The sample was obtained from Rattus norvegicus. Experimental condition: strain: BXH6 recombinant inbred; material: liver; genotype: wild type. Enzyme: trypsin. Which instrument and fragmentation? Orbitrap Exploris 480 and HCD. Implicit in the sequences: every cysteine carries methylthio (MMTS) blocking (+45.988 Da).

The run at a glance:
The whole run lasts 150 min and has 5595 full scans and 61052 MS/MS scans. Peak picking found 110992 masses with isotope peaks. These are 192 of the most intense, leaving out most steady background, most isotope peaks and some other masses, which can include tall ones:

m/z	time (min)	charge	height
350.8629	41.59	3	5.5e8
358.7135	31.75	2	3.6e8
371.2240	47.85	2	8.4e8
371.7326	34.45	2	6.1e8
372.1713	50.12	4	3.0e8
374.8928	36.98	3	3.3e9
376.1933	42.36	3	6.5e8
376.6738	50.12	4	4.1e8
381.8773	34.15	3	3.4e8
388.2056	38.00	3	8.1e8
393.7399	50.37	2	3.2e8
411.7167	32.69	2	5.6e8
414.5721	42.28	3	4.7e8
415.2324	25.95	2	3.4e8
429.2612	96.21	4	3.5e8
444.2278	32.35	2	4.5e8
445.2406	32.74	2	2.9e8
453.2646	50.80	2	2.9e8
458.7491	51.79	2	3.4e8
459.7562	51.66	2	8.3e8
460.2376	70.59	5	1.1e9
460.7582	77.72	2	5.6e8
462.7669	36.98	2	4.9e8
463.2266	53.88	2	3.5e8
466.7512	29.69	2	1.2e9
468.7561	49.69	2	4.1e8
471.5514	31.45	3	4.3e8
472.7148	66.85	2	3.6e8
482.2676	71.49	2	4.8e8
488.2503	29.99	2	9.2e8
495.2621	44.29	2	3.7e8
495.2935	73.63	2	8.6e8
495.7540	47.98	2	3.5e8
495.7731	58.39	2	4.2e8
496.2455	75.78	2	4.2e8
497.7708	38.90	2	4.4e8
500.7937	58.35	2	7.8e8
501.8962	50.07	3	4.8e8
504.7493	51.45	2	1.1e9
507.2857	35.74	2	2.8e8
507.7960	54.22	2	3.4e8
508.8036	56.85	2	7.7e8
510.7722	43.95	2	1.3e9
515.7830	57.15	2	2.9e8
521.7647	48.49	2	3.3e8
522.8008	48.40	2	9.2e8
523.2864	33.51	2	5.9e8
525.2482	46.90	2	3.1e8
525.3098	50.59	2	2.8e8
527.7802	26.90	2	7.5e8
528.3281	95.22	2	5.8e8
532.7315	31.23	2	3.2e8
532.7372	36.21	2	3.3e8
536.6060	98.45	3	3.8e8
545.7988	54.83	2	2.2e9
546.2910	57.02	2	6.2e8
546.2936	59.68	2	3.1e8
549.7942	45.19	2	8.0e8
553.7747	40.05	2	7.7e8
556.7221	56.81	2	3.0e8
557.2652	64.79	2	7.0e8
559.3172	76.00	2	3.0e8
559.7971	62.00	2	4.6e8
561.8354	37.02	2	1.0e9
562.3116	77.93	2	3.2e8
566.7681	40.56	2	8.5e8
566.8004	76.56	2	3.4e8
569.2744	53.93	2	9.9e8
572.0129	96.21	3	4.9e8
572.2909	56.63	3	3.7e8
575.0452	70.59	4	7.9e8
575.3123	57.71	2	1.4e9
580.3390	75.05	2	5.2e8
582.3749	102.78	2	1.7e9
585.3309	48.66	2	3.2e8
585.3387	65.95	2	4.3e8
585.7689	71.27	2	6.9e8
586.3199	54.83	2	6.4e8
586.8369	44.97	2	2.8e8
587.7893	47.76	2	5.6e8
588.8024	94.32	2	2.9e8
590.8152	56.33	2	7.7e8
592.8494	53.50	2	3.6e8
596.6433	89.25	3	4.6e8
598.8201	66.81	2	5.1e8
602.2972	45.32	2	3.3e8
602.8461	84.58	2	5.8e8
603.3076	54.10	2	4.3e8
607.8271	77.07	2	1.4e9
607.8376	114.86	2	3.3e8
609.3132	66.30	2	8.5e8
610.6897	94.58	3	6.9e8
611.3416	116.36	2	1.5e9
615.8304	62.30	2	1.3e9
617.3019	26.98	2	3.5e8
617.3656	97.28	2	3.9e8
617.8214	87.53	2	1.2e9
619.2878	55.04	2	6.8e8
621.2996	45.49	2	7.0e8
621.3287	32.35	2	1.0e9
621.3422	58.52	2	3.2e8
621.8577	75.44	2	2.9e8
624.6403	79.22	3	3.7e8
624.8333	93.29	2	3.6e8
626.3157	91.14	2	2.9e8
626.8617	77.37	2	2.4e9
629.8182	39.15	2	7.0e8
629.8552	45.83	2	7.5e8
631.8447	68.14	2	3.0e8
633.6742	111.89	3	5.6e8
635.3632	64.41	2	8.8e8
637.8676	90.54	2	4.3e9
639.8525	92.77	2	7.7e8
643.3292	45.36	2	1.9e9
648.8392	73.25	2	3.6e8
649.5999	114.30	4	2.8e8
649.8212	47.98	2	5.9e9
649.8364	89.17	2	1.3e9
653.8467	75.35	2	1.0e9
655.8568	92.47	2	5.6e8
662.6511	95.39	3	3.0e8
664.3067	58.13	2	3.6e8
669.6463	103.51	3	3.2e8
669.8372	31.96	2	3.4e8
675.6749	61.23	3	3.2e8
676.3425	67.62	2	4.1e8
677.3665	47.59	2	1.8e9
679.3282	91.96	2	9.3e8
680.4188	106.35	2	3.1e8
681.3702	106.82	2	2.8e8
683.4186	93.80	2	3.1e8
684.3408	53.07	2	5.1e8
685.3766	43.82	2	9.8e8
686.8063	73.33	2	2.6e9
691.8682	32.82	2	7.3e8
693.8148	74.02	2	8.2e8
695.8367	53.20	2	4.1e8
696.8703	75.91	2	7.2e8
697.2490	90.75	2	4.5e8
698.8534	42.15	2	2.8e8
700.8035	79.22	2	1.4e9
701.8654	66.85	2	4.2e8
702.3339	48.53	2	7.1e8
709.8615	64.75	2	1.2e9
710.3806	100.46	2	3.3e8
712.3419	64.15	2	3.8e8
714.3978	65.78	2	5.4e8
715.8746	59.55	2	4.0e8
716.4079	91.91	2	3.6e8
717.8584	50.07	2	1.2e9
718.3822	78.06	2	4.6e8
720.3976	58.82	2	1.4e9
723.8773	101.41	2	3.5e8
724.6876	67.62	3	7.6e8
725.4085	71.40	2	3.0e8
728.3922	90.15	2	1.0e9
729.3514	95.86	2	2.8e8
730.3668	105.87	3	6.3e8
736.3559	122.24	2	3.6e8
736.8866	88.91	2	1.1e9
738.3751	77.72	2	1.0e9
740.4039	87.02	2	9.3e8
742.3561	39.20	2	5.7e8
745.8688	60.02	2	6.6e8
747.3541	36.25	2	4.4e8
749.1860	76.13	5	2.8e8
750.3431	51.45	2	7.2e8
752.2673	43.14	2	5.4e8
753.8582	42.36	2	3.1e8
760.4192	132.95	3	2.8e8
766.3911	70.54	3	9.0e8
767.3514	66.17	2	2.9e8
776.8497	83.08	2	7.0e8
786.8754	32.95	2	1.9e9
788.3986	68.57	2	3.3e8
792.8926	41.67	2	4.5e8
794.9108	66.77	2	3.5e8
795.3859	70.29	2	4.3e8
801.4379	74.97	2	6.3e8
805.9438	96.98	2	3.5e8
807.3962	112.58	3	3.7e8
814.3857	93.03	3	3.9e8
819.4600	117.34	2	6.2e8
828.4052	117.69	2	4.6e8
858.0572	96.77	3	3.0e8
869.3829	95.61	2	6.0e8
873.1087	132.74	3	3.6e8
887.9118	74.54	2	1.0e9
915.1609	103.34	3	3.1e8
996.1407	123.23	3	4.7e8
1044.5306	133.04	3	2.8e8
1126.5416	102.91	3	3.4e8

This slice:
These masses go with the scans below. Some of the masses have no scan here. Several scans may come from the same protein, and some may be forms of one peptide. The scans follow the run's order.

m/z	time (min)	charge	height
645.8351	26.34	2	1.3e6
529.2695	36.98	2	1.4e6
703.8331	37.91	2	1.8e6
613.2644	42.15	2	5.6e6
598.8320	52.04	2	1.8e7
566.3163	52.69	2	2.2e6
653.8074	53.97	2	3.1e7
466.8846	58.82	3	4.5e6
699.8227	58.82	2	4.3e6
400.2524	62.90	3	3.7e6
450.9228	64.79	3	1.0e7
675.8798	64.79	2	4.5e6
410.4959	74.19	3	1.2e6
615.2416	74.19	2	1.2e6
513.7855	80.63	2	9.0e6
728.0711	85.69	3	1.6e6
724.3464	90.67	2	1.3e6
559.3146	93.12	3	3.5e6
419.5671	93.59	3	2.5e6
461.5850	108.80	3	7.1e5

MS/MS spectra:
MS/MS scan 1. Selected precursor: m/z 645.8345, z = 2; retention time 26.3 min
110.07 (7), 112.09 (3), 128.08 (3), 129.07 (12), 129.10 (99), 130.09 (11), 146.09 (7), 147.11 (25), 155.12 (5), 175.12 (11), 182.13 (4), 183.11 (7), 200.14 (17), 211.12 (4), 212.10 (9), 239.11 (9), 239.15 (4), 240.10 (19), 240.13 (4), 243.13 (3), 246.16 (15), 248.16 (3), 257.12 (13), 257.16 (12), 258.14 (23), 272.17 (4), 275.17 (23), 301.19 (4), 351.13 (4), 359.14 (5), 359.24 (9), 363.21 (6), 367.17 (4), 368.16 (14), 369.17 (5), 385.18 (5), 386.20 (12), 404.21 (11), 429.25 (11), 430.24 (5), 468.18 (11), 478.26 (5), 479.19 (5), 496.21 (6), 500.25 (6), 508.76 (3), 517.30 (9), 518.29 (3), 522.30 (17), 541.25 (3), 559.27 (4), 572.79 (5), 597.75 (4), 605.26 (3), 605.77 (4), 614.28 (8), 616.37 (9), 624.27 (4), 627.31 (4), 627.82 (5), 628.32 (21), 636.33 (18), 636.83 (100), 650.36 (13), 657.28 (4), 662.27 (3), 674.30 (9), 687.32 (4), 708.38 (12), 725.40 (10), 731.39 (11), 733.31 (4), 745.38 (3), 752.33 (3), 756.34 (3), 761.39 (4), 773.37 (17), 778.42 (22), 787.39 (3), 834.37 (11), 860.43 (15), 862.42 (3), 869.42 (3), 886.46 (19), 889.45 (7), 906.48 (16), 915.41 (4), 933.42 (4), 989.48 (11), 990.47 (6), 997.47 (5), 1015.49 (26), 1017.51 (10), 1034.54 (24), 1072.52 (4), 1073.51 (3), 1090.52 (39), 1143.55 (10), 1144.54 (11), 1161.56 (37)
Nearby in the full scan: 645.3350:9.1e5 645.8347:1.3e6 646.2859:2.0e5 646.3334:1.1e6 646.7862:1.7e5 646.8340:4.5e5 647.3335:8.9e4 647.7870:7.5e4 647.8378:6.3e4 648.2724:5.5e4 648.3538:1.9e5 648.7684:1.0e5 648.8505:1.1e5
First choice: QQQQQQYLAR, probability 0.99
Interpreted peaks:
mz,ion
175.12,y1+
246.16,y2+
359.24,y3+
522.30,y4+
650.36,y5+
778.42,y6+
906.48,y7+
1034.54,y8+
257.12,b2+
385.18,b3+
761.39,y6-NH3+
889.45,y7-NH3+
1017.51,y8-NH3+
239.11,b2-H2O+
240.10,b2-NH3+
367.17,b3-H2O+
368.16,b3-NH3+
496.21,b4-NH3+
624.27,b5-NH3+
752.33,b6-NH3+
636.83,prec-H2O++
112.09,imm R-NH3
Probably mixed in: KATEEDVLEQK (2+), giving y1+ 147.11, b2+ 200.14, y2+ 275.17, b3+ 301.19, y3+ 404.21, y4+ 517.30, b5+ 559.27, y5+ 616.37, b6+ 674.30, y6+ 731.39, b7+ 773.37, y7+ 860.43, b8+ 886.46, y8+ 989.48, b9+ 1015.49, y9+ 1090.52, b10+ 1143.55, y10+ 1161.56

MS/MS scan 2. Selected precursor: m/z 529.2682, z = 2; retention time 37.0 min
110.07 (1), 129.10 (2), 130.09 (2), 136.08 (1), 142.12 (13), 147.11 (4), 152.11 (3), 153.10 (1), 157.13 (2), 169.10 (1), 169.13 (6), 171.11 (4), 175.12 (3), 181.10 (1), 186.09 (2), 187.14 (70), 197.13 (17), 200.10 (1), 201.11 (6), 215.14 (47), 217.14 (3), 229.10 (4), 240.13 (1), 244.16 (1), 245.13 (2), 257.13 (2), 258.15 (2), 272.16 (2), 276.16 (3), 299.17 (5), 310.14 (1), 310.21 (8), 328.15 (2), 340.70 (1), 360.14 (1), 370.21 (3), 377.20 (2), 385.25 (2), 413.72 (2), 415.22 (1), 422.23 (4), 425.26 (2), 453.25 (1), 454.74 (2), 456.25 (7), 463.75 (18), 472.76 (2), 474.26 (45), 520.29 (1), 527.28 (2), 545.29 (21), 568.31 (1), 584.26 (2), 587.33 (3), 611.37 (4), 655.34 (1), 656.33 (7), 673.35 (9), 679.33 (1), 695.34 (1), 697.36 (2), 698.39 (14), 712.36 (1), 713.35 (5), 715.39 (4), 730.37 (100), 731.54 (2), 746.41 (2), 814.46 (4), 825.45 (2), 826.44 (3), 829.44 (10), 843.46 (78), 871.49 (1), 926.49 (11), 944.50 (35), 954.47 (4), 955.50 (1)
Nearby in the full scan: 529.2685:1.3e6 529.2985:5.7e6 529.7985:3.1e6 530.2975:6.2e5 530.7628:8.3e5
First choice: MPMSSVHLR, probability 0.90
Interpreted peaks:
mz,ion
175.12,y1+
425.26,y3+
611.37,y5+
698.39,y6+
829.44,y7+
415.22,y7++
926.49,y8+
463.75,y8++
229.10,b2+
360.14,b3+
340.70,y6-H2O++
454.74,y8-H2O++
201.11,a2+
110.07,imm H

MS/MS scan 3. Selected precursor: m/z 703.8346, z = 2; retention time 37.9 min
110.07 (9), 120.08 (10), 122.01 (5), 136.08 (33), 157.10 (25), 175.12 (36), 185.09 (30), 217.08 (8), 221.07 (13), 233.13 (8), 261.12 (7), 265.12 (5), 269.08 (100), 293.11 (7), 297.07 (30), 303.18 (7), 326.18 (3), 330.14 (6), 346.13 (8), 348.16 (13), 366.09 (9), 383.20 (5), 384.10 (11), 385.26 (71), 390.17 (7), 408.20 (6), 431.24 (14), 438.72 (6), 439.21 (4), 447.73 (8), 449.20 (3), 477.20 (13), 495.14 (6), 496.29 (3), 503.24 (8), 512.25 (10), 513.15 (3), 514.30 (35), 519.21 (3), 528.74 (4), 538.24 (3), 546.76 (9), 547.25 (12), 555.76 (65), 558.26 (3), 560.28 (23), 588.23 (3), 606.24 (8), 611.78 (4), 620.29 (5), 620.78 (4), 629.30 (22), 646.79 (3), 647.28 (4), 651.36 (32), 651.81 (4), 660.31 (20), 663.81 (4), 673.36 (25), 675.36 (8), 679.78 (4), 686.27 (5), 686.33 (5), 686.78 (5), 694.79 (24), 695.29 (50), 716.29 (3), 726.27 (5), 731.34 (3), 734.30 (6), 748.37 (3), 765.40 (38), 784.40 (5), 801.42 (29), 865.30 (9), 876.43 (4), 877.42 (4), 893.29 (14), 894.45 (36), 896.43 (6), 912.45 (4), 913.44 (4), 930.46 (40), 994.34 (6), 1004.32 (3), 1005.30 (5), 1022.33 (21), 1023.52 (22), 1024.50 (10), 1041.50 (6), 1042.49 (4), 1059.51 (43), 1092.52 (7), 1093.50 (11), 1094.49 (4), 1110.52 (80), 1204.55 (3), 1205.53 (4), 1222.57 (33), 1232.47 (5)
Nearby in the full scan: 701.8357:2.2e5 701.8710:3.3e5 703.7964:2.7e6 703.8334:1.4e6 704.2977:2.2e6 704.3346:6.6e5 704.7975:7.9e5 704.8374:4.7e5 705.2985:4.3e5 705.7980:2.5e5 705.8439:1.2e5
First choice: SPYEEQLEQQR, probability 0.99
Interpreted peaks:
mz,ion
175.12,y1+
303.18,y2+
431.24,y3+
560.28,y4+
673.36,y5+
801.42,y6+
930.46,y7+
1059.51,y8+
1222.57,y9+
611.78,y9++
660.31,y10++
185.09,b2+
348.16,b3+
477.20,b4+
606.24,b5+
734.30,b6+
784.40,y6-NH3+
912.45,y7-H2O+
913.44,y7-NH3+
1041.50,y8-H2O+
1042.49,y8-NH3+
1204.55,y9-H2O+
1205.53,y9-NH3+
651.81,y10-NH3++
330.14,b3-H2O+
588.23,b5-H2O+
716.29,b6-H2O+
157.10,a2+
390.17,int(PYE)
519.21,int(PYEE)
136.08,imm Y
Probably mixed in: CFSEENHEPLR (2+), giving b2+ 297.07, b3+ 384.10, y3+ 385.26, b4+ 513.15, y4+ 514.30, y5+ 651.36, y6+ 765.40, b7+ 893.29, b8+ 1022.33, y9+ 1110.52, b10+ 1232.47

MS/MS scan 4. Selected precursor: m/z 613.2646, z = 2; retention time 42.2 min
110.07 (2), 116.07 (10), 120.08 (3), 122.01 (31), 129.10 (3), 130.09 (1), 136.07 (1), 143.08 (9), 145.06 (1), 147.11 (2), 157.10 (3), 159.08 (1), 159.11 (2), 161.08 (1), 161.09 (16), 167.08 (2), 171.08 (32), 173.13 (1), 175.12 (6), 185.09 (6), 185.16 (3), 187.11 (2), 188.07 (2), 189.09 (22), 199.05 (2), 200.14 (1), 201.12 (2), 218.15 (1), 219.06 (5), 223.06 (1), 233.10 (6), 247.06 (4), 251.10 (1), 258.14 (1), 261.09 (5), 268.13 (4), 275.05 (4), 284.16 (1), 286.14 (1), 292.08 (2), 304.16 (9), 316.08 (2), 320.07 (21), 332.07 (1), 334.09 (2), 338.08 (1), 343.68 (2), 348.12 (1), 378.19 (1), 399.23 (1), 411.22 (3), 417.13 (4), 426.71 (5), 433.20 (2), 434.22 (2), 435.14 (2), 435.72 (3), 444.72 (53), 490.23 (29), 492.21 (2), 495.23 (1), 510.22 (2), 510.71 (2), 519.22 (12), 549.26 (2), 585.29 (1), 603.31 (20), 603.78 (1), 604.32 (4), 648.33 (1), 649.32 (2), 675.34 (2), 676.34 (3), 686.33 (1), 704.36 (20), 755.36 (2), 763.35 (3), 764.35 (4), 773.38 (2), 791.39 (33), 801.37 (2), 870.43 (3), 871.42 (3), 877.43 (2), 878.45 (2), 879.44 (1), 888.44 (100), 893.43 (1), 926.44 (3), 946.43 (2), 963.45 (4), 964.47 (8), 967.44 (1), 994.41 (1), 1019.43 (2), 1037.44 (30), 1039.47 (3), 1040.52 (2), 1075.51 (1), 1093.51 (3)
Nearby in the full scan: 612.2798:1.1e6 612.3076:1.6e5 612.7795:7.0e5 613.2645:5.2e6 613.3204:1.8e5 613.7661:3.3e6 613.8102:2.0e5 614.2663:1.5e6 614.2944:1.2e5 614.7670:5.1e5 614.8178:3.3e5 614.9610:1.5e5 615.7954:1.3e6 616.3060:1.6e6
First choice: STCPSTLGEER, probability 0.99
Interpreted peaks:
mz,ion
175.12,y1+
304.16,y2+
433.20,y3+
490.23,y4+
603.31,y5+
704.36,y6+
791.39,y7+
888.44,y8+
444.72,y8++
1037.44,y9+
519.22,y9++
189.09,b2+
338.08,b3+
435.14,b4+
343.68,y6-H2O++
773.38,y7-H2O+
870.43,y8-H2O+
871.42,y8-NH3+
435.72,y8-H2O++
1019.43,y9-H2O+
510.22,y9-H2O++
510.71,y9-NH3++
171.08,b2-H2O+
320.07,b3-H2O+
417.13,b4-H2O+
161.09,a2+
157.10,int(PS-CO)
167.08,int(PS-H2O)
185.09,int(PS)
219.06,int(CP-CO)
247.06,int(CP)
316.08,int(CPS-H2O)
334.09,int(CPS)
399.23,int(PSTL)
585.29,int(PSTLGE)

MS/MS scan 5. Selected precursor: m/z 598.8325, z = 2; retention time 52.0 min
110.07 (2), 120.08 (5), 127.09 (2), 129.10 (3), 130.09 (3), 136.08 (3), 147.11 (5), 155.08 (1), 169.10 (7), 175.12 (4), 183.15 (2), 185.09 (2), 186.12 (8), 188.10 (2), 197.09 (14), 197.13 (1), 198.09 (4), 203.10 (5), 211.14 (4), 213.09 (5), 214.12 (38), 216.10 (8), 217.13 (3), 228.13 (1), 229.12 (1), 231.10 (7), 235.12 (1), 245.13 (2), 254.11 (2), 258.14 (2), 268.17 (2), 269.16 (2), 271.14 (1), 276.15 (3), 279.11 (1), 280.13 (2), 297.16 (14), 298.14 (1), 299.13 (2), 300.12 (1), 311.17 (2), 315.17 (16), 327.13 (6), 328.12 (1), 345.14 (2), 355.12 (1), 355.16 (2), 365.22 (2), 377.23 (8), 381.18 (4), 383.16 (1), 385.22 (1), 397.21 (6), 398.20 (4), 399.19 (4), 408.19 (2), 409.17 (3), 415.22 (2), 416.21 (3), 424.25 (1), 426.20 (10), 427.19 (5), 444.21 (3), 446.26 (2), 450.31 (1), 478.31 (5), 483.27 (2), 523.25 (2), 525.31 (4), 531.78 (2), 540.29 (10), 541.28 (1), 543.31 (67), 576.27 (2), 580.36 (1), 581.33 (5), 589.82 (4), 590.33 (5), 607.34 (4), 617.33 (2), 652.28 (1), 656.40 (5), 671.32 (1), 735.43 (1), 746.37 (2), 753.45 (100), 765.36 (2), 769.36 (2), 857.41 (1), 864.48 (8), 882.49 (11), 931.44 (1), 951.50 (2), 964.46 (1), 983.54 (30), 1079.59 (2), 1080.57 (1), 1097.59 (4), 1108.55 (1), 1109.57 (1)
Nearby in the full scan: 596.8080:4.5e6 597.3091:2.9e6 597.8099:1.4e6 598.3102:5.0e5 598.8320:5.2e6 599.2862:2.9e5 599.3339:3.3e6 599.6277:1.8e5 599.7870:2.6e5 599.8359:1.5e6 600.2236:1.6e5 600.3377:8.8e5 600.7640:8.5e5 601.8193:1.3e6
First choice: VNTEPLPGIEK, probability 0.99
Interpreted peaks:
mz,ion
147.11,y1+
276.15,y2+
446.26,y4+
543.31,y5+
656.40,y6+
753.45,y7+
377.23,y7++
882.49,y8+
983.54,y9+
214.12,b2+
315.17,b3+
444.21,b4+
129.10,y1-H2O+
130.09,y1-NH3+
258.14,y2-H2O+
525.31,y5-H2O+
735.43,y7-H2O+
864.48,y8-H2O+
483.27,y9-H2O++
1080.57,y10-NH3+
540.29,y10-H2O++
197.09,b2-NH3+
297.16,b3-H2O+
298.14,b3-NH3+
426.20,b4-H2O+
427.19,b4-NH3+
523.25,b5-H2O+
186.12,a2+
416.21,a4+
589.82,prec-H2O++
127.09,int(PG-CO)
155.08,int(PG)
183.15,int(PL-CO)
188.10,int(NT-CO)
198.09,int(NT-H2O)
203.10,int(TE-CO)
211.14,int(PL)
213.09,int(TE-H2O)
216.10,int(NT)
231.10,int(TE)
268.17,int(LPG)
327.13,int(NTE-H2O)
345.14,int(NTE)
365.22,int(PLPG)
397.21,int(PGIE)
478.31,int(PLPGI)
607.34,int(PLPGIE)

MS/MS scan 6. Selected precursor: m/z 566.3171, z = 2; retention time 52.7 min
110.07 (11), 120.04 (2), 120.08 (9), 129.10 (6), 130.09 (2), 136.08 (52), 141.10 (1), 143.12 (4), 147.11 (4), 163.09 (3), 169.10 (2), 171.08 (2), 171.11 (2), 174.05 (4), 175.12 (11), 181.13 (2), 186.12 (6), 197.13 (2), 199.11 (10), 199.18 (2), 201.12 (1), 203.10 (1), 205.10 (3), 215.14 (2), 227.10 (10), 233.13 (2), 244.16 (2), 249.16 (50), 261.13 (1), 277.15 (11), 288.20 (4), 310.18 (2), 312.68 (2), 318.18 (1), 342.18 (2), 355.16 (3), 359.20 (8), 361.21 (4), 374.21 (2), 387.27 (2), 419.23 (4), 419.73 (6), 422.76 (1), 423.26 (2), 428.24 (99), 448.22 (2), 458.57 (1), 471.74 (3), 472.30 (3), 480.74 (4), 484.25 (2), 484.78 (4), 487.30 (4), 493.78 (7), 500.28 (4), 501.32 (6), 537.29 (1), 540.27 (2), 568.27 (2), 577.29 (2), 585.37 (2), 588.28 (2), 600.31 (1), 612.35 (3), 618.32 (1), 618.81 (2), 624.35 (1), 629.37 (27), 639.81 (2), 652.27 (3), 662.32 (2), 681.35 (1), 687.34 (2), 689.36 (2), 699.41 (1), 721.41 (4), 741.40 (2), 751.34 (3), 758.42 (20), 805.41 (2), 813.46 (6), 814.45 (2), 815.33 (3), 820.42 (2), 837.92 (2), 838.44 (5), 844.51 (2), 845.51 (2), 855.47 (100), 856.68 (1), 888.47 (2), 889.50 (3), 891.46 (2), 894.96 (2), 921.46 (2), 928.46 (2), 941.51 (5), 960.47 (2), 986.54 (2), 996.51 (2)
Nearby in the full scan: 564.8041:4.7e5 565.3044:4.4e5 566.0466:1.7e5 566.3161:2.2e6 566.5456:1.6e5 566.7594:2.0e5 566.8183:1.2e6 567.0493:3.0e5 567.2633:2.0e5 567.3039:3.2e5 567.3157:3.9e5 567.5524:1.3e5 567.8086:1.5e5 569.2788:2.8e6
First choice: YLPEQNVLR, probability 0.90
Interpreted peaks:
mz,ion
175.12,y1+
288.20,y2+
387.27,y3+
501.32,y4+
629.37,y5+
758.42,y6+
855.47,y7+
428.24,y7++
484.78,y8++
277.15,b2+
374.21,b3+
838.44,y7-NH3+
419.23,y7-H2O++
419.73,y7-NH3++
249.16,a2+
199.11,int(PE-CO)
227.10,int(PE)
342.18,int(QNV)
355.16,int(PEQ)
568.27,int(PEQNV)
681.35,int(PEQNVL)
136.08,imm Y

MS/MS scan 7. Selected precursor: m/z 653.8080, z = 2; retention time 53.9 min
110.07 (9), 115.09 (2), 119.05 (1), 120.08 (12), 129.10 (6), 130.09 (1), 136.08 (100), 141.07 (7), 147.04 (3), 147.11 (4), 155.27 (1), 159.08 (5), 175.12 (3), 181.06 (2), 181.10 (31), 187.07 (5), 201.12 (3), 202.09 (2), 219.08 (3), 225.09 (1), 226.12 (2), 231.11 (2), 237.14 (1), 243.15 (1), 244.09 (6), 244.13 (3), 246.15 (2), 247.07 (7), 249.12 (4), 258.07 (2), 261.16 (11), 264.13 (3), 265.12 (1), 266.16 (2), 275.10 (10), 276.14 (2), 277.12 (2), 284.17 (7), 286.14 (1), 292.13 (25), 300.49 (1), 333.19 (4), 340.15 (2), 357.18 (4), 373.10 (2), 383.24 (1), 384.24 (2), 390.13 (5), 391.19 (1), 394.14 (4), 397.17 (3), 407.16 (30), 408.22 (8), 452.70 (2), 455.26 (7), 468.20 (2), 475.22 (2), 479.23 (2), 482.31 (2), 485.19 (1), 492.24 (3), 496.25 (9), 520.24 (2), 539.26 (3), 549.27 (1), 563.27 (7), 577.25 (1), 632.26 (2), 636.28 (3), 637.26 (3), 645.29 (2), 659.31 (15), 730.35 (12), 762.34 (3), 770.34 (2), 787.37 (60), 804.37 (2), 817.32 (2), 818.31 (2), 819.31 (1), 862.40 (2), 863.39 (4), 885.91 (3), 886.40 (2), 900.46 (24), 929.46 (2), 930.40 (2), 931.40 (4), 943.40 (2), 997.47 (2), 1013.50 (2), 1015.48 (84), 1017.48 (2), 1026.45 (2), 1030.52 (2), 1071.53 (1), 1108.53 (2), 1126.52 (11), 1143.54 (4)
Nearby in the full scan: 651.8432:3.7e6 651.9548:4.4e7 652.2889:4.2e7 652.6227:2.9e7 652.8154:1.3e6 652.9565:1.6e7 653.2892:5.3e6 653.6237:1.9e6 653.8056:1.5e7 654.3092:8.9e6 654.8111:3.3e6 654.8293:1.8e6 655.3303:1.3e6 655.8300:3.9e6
First choice: YQDLGAYYSAR, probability 0.99
Interpreted peaks:
mz,ion
175.12,y1+
246.15,y2+
333.19,y3+
496.25,y4+
659.31,y5+
730.35,y6+
787.37,y7+
900.46,y8+
1015.48,y9+
1143.54,y10+
292.13,b2+
407.16,b3+
520.24,b4+
479.23,y4-NH3+
770.34,y7-NH3+
997.47,y9-H2O+
1126.52,y10-NH3+
563.27,y10-H2O++
275.10,b2-NH3+
390.13,b3-NH3+
264.13,a2+
492.24,a4+
645.29,prec-NH3++
141.07,int(SA-H2O)
159.08,int(SA)
244.09,int(QD)
286.14,int(DLG)
357.18,int(QDL)
136.08,imm Y

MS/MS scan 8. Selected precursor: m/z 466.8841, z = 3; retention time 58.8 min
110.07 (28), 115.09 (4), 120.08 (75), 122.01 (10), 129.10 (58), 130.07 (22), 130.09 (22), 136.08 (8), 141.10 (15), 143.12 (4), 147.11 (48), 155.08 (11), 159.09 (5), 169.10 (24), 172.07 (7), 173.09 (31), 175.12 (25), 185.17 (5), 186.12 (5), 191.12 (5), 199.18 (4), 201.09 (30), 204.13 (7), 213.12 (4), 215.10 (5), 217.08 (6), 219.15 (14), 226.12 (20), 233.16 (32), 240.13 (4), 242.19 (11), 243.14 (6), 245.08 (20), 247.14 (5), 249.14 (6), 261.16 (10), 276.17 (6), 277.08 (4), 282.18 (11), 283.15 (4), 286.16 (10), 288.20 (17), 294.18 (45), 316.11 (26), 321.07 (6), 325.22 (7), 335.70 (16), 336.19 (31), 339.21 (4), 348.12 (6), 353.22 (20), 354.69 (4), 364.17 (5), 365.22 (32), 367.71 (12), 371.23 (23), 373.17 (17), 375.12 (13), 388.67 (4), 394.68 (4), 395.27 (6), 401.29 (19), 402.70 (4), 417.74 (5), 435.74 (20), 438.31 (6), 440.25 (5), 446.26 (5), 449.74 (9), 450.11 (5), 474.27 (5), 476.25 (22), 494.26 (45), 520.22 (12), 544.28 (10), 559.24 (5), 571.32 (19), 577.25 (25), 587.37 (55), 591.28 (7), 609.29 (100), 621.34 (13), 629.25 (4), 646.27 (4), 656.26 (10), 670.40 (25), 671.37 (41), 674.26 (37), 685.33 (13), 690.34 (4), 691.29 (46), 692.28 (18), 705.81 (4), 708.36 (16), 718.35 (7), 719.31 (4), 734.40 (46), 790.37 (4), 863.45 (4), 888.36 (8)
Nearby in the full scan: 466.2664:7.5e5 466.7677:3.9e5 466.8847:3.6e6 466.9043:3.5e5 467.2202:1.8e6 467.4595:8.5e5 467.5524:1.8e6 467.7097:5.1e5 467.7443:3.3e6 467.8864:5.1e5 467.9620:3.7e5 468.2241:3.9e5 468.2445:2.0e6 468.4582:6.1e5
First choice: KLECGNVDEAFK, probability 0.99
Interpreted peaks:
mz,ion
147.11,y1+
294.18,y2+
365.22,y3+
494.26,y4+
609.29,y5+
708.36,y6+
242.19,b2+
371.23,b3+
520.22,b4+
577.25,b5+
691.29,b6+
129.10,y1-H2O+
130.09,y1-NH3+
276.17,y2-H2O+
476.25,y4-H2O+
591.28,y5-H2O+
402.70,y7-H2O++
353.22,b3-H2O+
559.24,b5-H2O+
674.26,b6-NH3+
888.36,b8-NH3+
316.11,int(DEA)
321.07,int(CGN)
450.11,int(ECGN)
120.08,imm F
Probably mixed in: AEM[+15.9949]WLIR (2+), giving y1+ 175.12, b2+ 201.09, y2+ 288.20, b3+ 348.12, y3+ 401.29, y4+ 587.37, y5+ 734.40

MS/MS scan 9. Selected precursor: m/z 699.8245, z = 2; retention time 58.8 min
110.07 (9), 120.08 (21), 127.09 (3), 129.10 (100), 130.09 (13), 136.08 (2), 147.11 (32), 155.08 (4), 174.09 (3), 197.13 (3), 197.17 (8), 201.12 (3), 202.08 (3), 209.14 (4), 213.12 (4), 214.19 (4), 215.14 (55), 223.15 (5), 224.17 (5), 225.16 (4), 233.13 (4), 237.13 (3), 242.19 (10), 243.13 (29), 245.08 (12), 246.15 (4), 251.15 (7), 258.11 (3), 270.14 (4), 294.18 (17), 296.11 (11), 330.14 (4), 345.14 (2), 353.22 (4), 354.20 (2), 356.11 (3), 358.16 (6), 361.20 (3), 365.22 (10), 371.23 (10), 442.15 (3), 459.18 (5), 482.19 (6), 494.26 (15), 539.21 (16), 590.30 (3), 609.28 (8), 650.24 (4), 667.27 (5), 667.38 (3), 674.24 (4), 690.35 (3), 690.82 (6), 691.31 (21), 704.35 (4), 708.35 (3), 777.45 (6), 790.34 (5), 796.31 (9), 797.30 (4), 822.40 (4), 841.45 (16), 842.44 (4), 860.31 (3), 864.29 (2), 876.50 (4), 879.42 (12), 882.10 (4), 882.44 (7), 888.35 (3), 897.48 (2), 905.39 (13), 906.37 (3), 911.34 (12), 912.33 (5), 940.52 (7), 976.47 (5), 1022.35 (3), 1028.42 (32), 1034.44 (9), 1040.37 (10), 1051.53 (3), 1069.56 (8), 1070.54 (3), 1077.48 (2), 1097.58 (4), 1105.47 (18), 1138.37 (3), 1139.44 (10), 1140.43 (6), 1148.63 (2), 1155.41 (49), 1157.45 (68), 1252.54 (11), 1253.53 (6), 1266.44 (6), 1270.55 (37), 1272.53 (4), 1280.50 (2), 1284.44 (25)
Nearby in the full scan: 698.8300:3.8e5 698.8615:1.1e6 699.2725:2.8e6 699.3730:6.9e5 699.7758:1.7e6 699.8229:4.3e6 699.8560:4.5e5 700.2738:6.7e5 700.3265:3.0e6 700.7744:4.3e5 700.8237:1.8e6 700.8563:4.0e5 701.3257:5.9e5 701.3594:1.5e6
The same neutral mass as scan 8, at another charge and at about the same time. Shared peaks include that scan's b2+, b3+, y1+, y2+, y3+, y4+, y5+ and y6+.
First choice: KLECGNVDEAFK, probability 0.99
Interpreted peaks:
mz,ion
147.11,y1+
294.18,y2+
365.22,y3+
494.26,y4+
609.28,y5+
708.35,y6+
822.40,y7+
879.42,y8+
1028.42,y9+
1157.45,y10+
1270.55,y11+
242.19,b2+
371.23,b3+
905.39,b8+
1034.44,b9+
1105.47,b10+
1252.54,b11+
129.10,y1-H2O+
130.09,y1-NH3+
690.35,y6-H2O+
1139.44,y10-H2O+
1140.43,y10-NH3+
1253.53,y11-NH3+
224.17,b2-H2O+
225.16,b2-NH3+
353.22,b3-H2O+
354.20,b3-NH3+
888.35,b8-NH3+
214.19,a2+
690.82,prec-H2O++
691.31,prec-NH3++
245.08,int(DE)
120.08,imm F
Probably mixed in: IEDEDEQGWCK (2+), giving b2+ 243.13, y2+ 296.11, b3+ 358.16, y3+ 482.19, y4+ 539.21, y5+ 667.27, y6+ 796.31, y7+ 911.34, y8+ 1040.37, y9+ 1155.41, y10+ 1284.44

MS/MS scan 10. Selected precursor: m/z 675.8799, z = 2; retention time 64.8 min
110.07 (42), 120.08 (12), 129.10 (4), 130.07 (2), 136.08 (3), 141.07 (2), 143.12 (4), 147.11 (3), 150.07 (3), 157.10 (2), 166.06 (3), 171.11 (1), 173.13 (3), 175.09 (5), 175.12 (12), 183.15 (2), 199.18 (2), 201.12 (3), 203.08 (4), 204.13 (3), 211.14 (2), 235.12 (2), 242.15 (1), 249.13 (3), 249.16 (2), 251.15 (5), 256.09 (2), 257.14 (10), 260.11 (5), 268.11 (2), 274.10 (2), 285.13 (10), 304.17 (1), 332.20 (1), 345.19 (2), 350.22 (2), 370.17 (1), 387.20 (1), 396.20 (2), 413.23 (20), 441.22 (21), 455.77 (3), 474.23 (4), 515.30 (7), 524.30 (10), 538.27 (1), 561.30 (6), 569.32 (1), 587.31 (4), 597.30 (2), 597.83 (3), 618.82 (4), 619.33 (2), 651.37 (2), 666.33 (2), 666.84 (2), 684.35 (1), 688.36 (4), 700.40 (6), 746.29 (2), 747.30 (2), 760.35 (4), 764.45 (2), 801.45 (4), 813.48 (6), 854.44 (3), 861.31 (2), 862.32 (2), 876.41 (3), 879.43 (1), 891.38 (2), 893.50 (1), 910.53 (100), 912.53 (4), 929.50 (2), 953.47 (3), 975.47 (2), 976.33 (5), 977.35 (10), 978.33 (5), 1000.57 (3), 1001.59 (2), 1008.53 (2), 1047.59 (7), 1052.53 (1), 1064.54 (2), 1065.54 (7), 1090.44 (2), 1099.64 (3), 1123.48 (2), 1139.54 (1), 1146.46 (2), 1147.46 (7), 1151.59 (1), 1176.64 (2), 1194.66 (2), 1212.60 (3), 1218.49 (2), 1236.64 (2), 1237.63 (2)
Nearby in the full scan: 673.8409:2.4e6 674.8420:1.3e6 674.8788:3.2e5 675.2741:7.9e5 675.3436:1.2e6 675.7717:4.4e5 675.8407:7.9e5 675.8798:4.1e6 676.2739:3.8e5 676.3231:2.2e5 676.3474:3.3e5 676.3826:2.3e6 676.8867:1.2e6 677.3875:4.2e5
First choice: GVFHPIIISPDR, probability 0.99
Interpreted peaks:
mz,ion
175.12,y1+
387.20,y3+
474.23,y4+
587.31,y5+
700.40,y6+
813.48,y7+
910.53,y8+
455.77,y8++
1047.59,y9+
524.30,y9++
1194.66,y10+
597.83,y10++
157.10,b2+
304.17,b3+
441.22,b4+
538.27,b5+
651.37,b6+
764.45,b7+
1176.64,b11+
370.17,y3-NH3+
515.30,y9-H2O++
129.10,a2+
413.23,a4+
173.13,int(IS-CO)
183.15,int(PI-CO)
201.12,int(IS)
211.14,int(PI)
235.12,int(HP)
257.14,int(FH-CO)
285.13,int(FH)
110.07,imm H
120.08,imm F

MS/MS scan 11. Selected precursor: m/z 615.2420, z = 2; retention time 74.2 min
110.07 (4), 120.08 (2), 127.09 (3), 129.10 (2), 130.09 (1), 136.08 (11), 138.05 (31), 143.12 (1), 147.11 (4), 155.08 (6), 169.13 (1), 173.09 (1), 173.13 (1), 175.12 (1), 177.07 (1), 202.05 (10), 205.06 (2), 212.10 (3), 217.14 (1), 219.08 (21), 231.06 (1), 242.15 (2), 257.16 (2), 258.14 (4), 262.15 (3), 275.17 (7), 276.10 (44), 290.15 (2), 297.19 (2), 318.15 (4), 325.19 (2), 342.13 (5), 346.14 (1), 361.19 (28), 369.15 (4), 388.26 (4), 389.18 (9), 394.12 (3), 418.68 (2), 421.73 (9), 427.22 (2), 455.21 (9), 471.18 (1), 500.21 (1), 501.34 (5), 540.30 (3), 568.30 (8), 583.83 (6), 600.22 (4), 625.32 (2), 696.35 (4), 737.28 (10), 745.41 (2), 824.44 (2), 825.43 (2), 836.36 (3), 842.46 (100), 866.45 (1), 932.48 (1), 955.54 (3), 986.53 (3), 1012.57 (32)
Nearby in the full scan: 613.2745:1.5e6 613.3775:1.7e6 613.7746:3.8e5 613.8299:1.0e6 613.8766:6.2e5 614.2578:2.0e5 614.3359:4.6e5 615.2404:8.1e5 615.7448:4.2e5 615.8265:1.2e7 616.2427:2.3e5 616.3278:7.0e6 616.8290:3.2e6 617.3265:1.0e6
First choice: DDYVHEFCR, probability 0.90
Interpreted peaks:
mz,ion
175.12,y1+
471.18,y3+
600.22,y4+
737.28,y5+
369.15,y5++
836.36,y6+
418.68,y6++
500.21,y7++
231.06,b2+
394.12,b3+
110.07,imm H
120.08,imm F
136.08,imm Y
Probably mixed in: AM[+15.9949]GLPEDLIQK (2+), giving y1+ 147.11, b2+ 219.08, y2+ 275.17, b3+ 276.10, y3+ 388.26, b4+ 389.18, y4+ 501.34, y6+ 745.41, y7+ 842.46, y8+ 955.54, y9+ 1012.57

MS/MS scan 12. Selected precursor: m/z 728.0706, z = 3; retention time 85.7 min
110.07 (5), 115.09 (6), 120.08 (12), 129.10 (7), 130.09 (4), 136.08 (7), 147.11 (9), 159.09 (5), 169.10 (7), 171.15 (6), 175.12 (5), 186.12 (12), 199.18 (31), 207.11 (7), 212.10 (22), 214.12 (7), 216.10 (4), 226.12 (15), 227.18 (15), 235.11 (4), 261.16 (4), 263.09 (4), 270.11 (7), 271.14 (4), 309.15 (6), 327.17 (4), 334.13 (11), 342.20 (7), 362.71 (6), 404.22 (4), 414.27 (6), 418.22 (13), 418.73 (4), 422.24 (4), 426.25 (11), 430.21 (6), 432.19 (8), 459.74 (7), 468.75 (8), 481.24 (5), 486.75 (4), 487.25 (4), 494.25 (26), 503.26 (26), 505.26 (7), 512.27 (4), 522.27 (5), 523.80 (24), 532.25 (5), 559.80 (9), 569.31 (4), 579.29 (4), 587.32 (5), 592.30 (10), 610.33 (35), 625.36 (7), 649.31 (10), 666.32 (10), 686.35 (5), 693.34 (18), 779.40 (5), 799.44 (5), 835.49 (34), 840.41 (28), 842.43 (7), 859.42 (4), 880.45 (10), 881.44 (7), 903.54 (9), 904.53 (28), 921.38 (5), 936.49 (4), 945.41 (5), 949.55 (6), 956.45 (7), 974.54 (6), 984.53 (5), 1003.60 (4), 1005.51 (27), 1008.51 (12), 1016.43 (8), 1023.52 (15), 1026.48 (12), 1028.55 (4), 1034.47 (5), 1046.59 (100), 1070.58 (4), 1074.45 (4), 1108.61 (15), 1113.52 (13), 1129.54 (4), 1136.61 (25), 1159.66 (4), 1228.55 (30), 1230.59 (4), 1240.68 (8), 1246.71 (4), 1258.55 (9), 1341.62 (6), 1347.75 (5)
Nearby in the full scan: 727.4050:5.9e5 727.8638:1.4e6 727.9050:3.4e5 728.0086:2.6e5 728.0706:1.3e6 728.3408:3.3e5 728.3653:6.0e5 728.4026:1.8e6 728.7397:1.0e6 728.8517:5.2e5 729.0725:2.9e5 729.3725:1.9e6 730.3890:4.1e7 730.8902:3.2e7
First choice: RTPAPSPQTSIPNPITYLTK, probability 0.99
Interpreted peaks:
mz,ion
147.11,y1+
625.36,y5+
835.49,y7+
949.55,y8+
1046.59,y9+
523.80,y9++
1159.66,y10+
1246.71,y11+
1347.75,y12+
426.25,b4+
610.33,b6+
418.22,b8++
936.49,b9+
468.75,b9++
1023.52,b10+
512.27,b10++
1136.61,b11+
129.10,y1-H2O+
130.09,y1-NH3+
459.74,b9-H2O++
1005.51,b10-H2O+
503.26,b10-H2O++
559.80,b11-H2O++
1108.61,a11+
309.15,int(PNP)
327.17,int(PQT)
422.24,int(IPNP)
686.35,int(PNPITY)
136.08,imm Y
Probably mixed in: LLDSWFTSTQEK (2+), giving b2+ 227.18, b3+ 342.20, y4+ 505.26, y6+ 693.34, y7+ 840.41, y8+ 1026.48, y9+ 1113.52, y10+ 1228.55, y11+ 1341.62

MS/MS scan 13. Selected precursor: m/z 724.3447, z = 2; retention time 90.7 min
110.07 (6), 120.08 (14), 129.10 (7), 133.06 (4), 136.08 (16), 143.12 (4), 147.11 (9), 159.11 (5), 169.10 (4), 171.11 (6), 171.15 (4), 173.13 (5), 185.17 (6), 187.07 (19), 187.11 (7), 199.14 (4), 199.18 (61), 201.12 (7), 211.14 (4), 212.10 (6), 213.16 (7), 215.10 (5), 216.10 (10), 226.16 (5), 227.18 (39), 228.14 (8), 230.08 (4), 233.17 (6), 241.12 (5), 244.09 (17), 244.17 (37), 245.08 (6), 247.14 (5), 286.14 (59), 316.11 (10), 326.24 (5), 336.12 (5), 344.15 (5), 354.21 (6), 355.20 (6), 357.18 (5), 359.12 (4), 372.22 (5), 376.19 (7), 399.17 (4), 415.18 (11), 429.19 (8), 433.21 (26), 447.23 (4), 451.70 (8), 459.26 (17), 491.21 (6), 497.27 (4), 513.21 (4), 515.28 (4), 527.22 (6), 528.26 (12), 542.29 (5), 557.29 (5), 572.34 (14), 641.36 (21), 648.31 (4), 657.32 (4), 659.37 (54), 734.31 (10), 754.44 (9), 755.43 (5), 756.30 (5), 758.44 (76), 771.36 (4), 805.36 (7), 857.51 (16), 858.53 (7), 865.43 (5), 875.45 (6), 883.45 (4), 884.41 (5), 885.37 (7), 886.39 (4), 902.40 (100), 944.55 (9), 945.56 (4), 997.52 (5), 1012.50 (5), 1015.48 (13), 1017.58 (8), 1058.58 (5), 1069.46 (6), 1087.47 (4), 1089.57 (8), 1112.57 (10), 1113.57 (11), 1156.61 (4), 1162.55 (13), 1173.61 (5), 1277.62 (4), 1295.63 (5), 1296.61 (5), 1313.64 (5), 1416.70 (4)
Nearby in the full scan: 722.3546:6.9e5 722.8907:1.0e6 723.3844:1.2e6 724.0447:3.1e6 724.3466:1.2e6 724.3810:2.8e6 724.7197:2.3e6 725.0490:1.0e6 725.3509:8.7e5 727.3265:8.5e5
First choice: DAVFIPAGWDNDK, probability 0.99
Interpreted peaks:
mz,ion
147.11,y1+
376.19,y3+
491.21,y4+
734.31,y6+
902.40,y8+
451.70,y8++
1015.48,y9+
1162.55,y10+
187.07,b2+
286.14,b3+
433.21,b4+
129.10,y1-H2O+
885.37,y8-NH3+
527.22,int(PAGWD)
120.08,imm F

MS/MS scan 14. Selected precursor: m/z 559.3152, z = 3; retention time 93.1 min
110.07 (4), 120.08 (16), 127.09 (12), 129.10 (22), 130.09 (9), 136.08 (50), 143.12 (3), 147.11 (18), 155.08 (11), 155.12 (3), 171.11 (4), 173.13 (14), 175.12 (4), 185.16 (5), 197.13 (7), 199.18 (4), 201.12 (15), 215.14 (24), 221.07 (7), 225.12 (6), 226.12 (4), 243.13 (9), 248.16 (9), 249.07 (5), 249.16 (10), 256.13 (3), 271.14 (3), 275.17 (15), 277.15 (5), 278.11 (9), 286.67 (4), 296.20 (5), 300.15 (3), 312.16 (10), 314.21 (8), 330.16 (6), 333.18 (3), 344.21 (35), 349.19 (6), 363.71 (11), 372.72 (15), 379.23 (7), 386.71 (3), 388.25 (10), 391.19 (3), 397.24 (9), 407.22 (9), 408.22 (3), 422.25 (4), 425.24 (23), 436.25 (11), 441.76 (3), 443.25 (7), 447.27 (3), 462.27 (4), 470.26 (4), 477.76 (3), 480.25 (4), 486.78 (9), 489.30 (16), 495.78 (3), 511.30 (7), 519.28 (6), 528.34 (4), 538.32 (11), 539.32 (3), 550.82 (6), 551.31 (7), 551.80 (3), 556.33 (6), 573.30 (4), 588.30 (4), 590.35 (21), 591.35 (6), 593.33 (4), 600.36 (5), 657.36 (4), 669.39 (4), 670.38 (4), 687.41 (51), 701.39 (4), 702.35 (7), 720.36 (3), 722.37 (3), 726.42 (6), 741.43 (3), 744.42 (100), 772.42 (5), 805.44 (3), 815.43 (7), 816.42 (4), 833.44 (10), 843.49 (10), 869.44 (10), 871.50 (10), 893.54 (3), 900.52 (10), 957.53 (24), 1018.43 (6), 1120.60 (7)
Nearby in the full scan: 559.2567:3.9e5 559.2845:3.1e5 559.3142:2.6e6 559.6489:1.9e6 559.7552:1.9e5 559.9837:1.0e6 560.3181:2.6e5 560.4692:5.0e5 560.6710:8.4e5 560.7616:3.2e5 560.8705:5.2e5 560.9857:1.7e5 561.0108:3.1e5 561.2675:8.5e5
First choice: ELSILYGGVGPTTIGAK, probability 0.99
Interpreted peaks:
mz,ion
147.11,y1+
275.17,y3+
388.25,y4+
489.30,y5+
590.35,y6+
687.41,y7+
344.21,y7++
744.42,y8+
372.72,y8++
843.49,y9+
422.25,y9++
900.52,y10+
957.53,y11+
1120.60,y12+
243.13,b2+
330.16,b3+
443.25,b4+
556.33,b5+
833.44,b8+
129.10,y1-H2O+
130.09,y1-NH3+
201.12,y2-NH3+
286.67,y6-H2O++
669.39,y7-H2O+
670.38,y7-NH3+
726.42,y8-H2O+
363.71,y8-H2O++
441.76,y10-H2O++
470.26,y11-H2O++
551.80,y12-H2O++
225.12,b2-H2O+
312.16,b3-H2O+
425.24,b4-H2O+
538.32,b5-H2O+
701.39,b6-H2O+
815.43,b8-H2O+
215.14,a2+
528.34,a5+
805.44,a8+
127.09,int(GP-CO)
143.12,int(IG-CO)
155.08,int(GP)
171.11,int(IG)
249.16,int(LY-CO)
256.13,int(GPT)
271.14,int(GGVG)
277.15,int(LY)
278.11,int(YGG)
296.20,int(LSI-H2O)
300.15,int(PTT)
314.21,int(LSI)
391.19,int(LYGG)
136.08,imm Y

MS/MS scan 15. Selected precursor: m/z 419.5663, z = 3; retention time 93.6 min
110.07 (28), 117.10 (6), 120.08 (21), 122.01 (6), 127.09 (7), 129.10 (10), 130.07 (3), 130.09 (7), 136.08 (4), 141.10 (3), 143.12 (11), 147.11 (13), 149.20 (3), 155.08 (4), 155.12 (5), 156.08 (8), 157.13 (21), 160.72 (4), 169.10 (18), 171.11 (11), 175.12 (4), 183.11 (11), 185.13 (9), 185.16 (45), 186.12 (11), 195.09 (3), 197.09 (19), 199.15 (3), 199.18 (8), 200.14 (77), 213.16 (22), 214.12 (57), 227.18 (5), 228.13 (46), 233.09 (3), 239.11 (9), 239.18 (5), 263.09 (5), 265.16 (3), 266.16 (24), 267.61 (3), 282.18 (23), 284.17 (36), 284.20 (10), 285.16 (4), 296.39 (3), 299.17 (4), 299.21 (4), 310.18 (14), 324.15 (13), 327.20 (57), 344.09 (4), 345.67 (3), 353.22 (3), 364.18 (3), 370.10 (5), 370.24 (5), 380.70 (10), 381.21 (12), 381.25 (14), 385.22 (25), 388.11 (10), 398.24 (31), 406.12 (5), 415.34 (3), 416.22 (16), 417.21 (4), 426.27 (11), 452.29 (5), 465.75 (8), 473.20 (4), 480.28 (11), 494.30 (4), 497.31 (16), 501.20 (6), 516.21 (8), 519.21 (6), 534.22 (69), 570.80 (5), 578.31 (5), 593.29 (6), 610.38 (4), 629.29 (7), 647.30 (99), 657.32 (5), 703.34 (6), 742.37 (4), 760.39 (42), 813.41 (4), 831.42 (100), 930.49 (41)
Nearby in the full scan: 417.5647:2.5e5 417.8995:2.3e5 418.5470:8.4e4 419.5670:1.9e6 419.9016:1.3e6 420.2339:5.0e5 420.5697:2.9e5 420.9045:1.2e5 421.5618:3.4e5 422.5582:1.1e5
First choice: VNLVAILCTHK, probability 0.99
Interpreted peaks:
mz,ion
147.11,y1+
385.22,y3+
534.22,y4+
267.61,y4++
647.30,y5+
324.15,y5++
760.39,y6+
380.70,y6++
831.42,y7+
416.22,y7++
930.49,y8+
465.75,y8++
214.12,b2+
327.20,b3+
426.27,b4+
497.31,b5+
129.10,y1-H2O+
130.09,y1-NH3+
266.16,y2-H2O+
516.21,y4-H2O+
629.29,y5-H2O+
742.37,y6-H2O+
813.41,y7-H2O+
570.80,y10-NH3++
197.09,b2-NH3+
310.18,b3-NH3+
480.28,b5-NH3+
186.12,a2+
299.21,a3+
143.12,int(VA-CO)
157.13,int(AI-CO)
171.11,int(VA)
185.13,int(AI)
185.16,int(LV-CO)
199.18,int(IL-CO)
200.14,int(NL-CO)
213.16,int(LV)
227.18,int(IL)
228.13,int(NL)
239.11,int(TH)
263.09,int(LC)
370.10,int(CTH-H2O)
388.11,int(CTH)
398.24,int(NLVA)
501.20,int(LCTH)
110.07,imm H

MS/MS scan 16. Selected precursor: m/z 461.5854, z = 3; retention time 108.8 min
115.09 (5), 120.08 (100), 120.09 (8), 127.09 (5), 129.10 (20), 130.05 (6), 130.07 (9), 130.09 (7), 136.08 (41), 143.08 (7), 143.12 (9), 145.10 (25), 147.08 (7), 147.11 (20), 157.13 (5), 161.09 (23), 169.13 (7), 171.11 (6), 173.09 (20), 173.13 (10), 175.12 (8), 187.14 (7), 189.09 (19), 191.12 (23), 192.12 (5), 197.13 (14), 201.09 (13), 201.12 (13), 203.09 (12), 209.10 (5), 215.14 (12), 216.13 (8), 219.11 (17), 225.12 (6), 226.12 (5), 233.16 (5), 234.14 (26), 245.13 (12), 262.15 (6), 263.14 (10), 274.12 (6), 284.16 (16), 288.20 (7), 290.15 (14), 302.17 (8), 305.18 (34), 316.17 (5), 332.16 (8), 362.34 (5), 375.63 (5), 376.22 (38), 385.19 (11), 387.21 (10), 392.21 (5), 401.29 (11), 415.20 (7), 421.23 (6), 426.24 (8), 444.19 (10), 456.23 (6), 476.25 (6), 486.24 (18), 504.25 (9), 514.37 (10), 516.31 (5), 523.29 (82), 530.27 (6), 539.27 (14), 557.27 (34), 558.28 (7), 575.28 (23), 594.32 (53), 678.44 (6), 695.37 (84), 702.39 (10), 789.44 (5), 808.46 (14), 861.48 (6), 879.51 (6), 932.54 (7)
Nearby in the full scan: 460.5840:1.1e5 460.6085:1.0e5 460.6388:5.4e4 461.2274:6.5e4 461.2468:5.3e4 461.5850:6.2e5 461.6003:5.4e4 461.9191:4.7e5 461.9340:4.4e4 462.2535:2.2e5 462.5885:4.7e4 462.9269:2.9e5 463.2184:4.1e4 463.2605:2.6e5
First choice: TSIMAAITAFAASK, probability 0.99
Interpreted peaks:
mz,ion
147.11,y1+
234.14,y2+
305.18,y3+
376.22,y4+
523.29,y5+
262.15,y5++
594.32,y6+
695.37,y7+
808.46,y8+
879.51,y9+
189.09,b2+
302.17,b3+
504.25,b5+
575.28,b6+
129.10,y1-H2O+
130.09,y1-NH3+
216.13,y2-H2O+
861.48,y9-H2O+
284.16,b3-H2O+
415.20,b4-H2O+
486.24,b5-H2O+
557.27,b6-H2O+
161.09,a2+
476.25,a5+
115.09,int(AA-CO)
143.08,int(AA)
145.10,int(TA-CO)
173.09,int(TA)
173.13,int(SI-CO)
187.14,int(IT-CO)
191.12,int(AF-CO)
197.13,int(IT-H2O)
201.12,int(SI)
203.09,int(MA)
215.14,int(IT)
219.11,int(AF)
245.13,int(IM)
274.12,int(MAA)
290.15,int(AFA)
332.16,int(SIM)
387.21,int(IMAA)
120.08,imm F

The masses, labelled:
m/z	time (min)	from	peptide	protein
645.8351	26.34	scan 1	QQQQQQYLAR	Golim4
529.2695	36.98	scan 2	MPMSSVHLR	Aox1
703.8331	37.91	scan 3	SPYEEQLEQQR	Golim4
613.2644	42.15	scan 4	STCPSTLGEER	Pnkd
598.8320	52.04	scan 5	VNTEPLPGIEK	Pbld
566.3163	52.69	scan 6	YLPEQNVLR	Diaph2
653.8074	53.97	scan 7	YQDLGAYYSAR	Ndufb10
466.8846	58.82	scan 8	KLECGNVDEAFK	Aox1
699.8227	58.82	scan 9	KLECGNVDEAFK	Aox1
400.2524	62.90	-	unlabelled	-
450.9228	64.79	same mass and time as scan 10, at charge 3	GVFHPIIISPDR	Aox1
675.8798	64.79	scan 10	GVFHPIIISPDR	Aox1
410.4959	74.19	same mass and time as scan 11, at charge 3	DDYVHEFCR	NEDD8-activating enzyme E1 regulatory subunit (A6JXV3)
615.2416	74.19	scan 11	DDYVHEFCR	NEDD8-activating enzyme E1 regulatory subunit (A6JXV3)
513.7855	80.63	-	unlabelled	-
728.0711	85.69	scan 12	RTPAPSPQTSIPNPITYLTK	Ndufb10
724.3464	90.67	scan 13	DAVFIPAGWDNDK	Dync1li1
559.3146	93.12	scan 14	ELSILYGGVGPTTIGAK	Aox1
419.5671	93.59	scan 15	VNLVAILCTHK	Pnkd
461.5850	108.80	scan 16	TSIMAAITAFAASK	Aox1

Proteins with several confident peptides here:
- Scans 1 and 3: 2 peptides of Golgi integral membrane protein 4 (Golim4, Q5BJK8). These scans cover residues 368-378 and 409-418 of its 653 residues.
- Scans 2, 8, 9, 10, 14 and 16: 5 peptides of Aldehyde oxidase 1 (Aox1, Q9Z0U5). These scans cover residues 278-289, 457-473, 717-728, 809-822 and 1060-1068 of its 1333 residues.
- Scans 4 and 15: 2 peptides of PNKD metallo-beta-lactamase domain containing (Pnkd, D3ZXB0). These scans cover residues 202-212 and 366-376 of its 424 residues.
- Scans 7 and 12: 2 peptides of NADH dehydrogenase [ubiquinone] 1 beta subcomplex subunit 10 (Ndufb10, A6HCX0). These scans cover residues 16-35 and 143-153 of its 176 residues.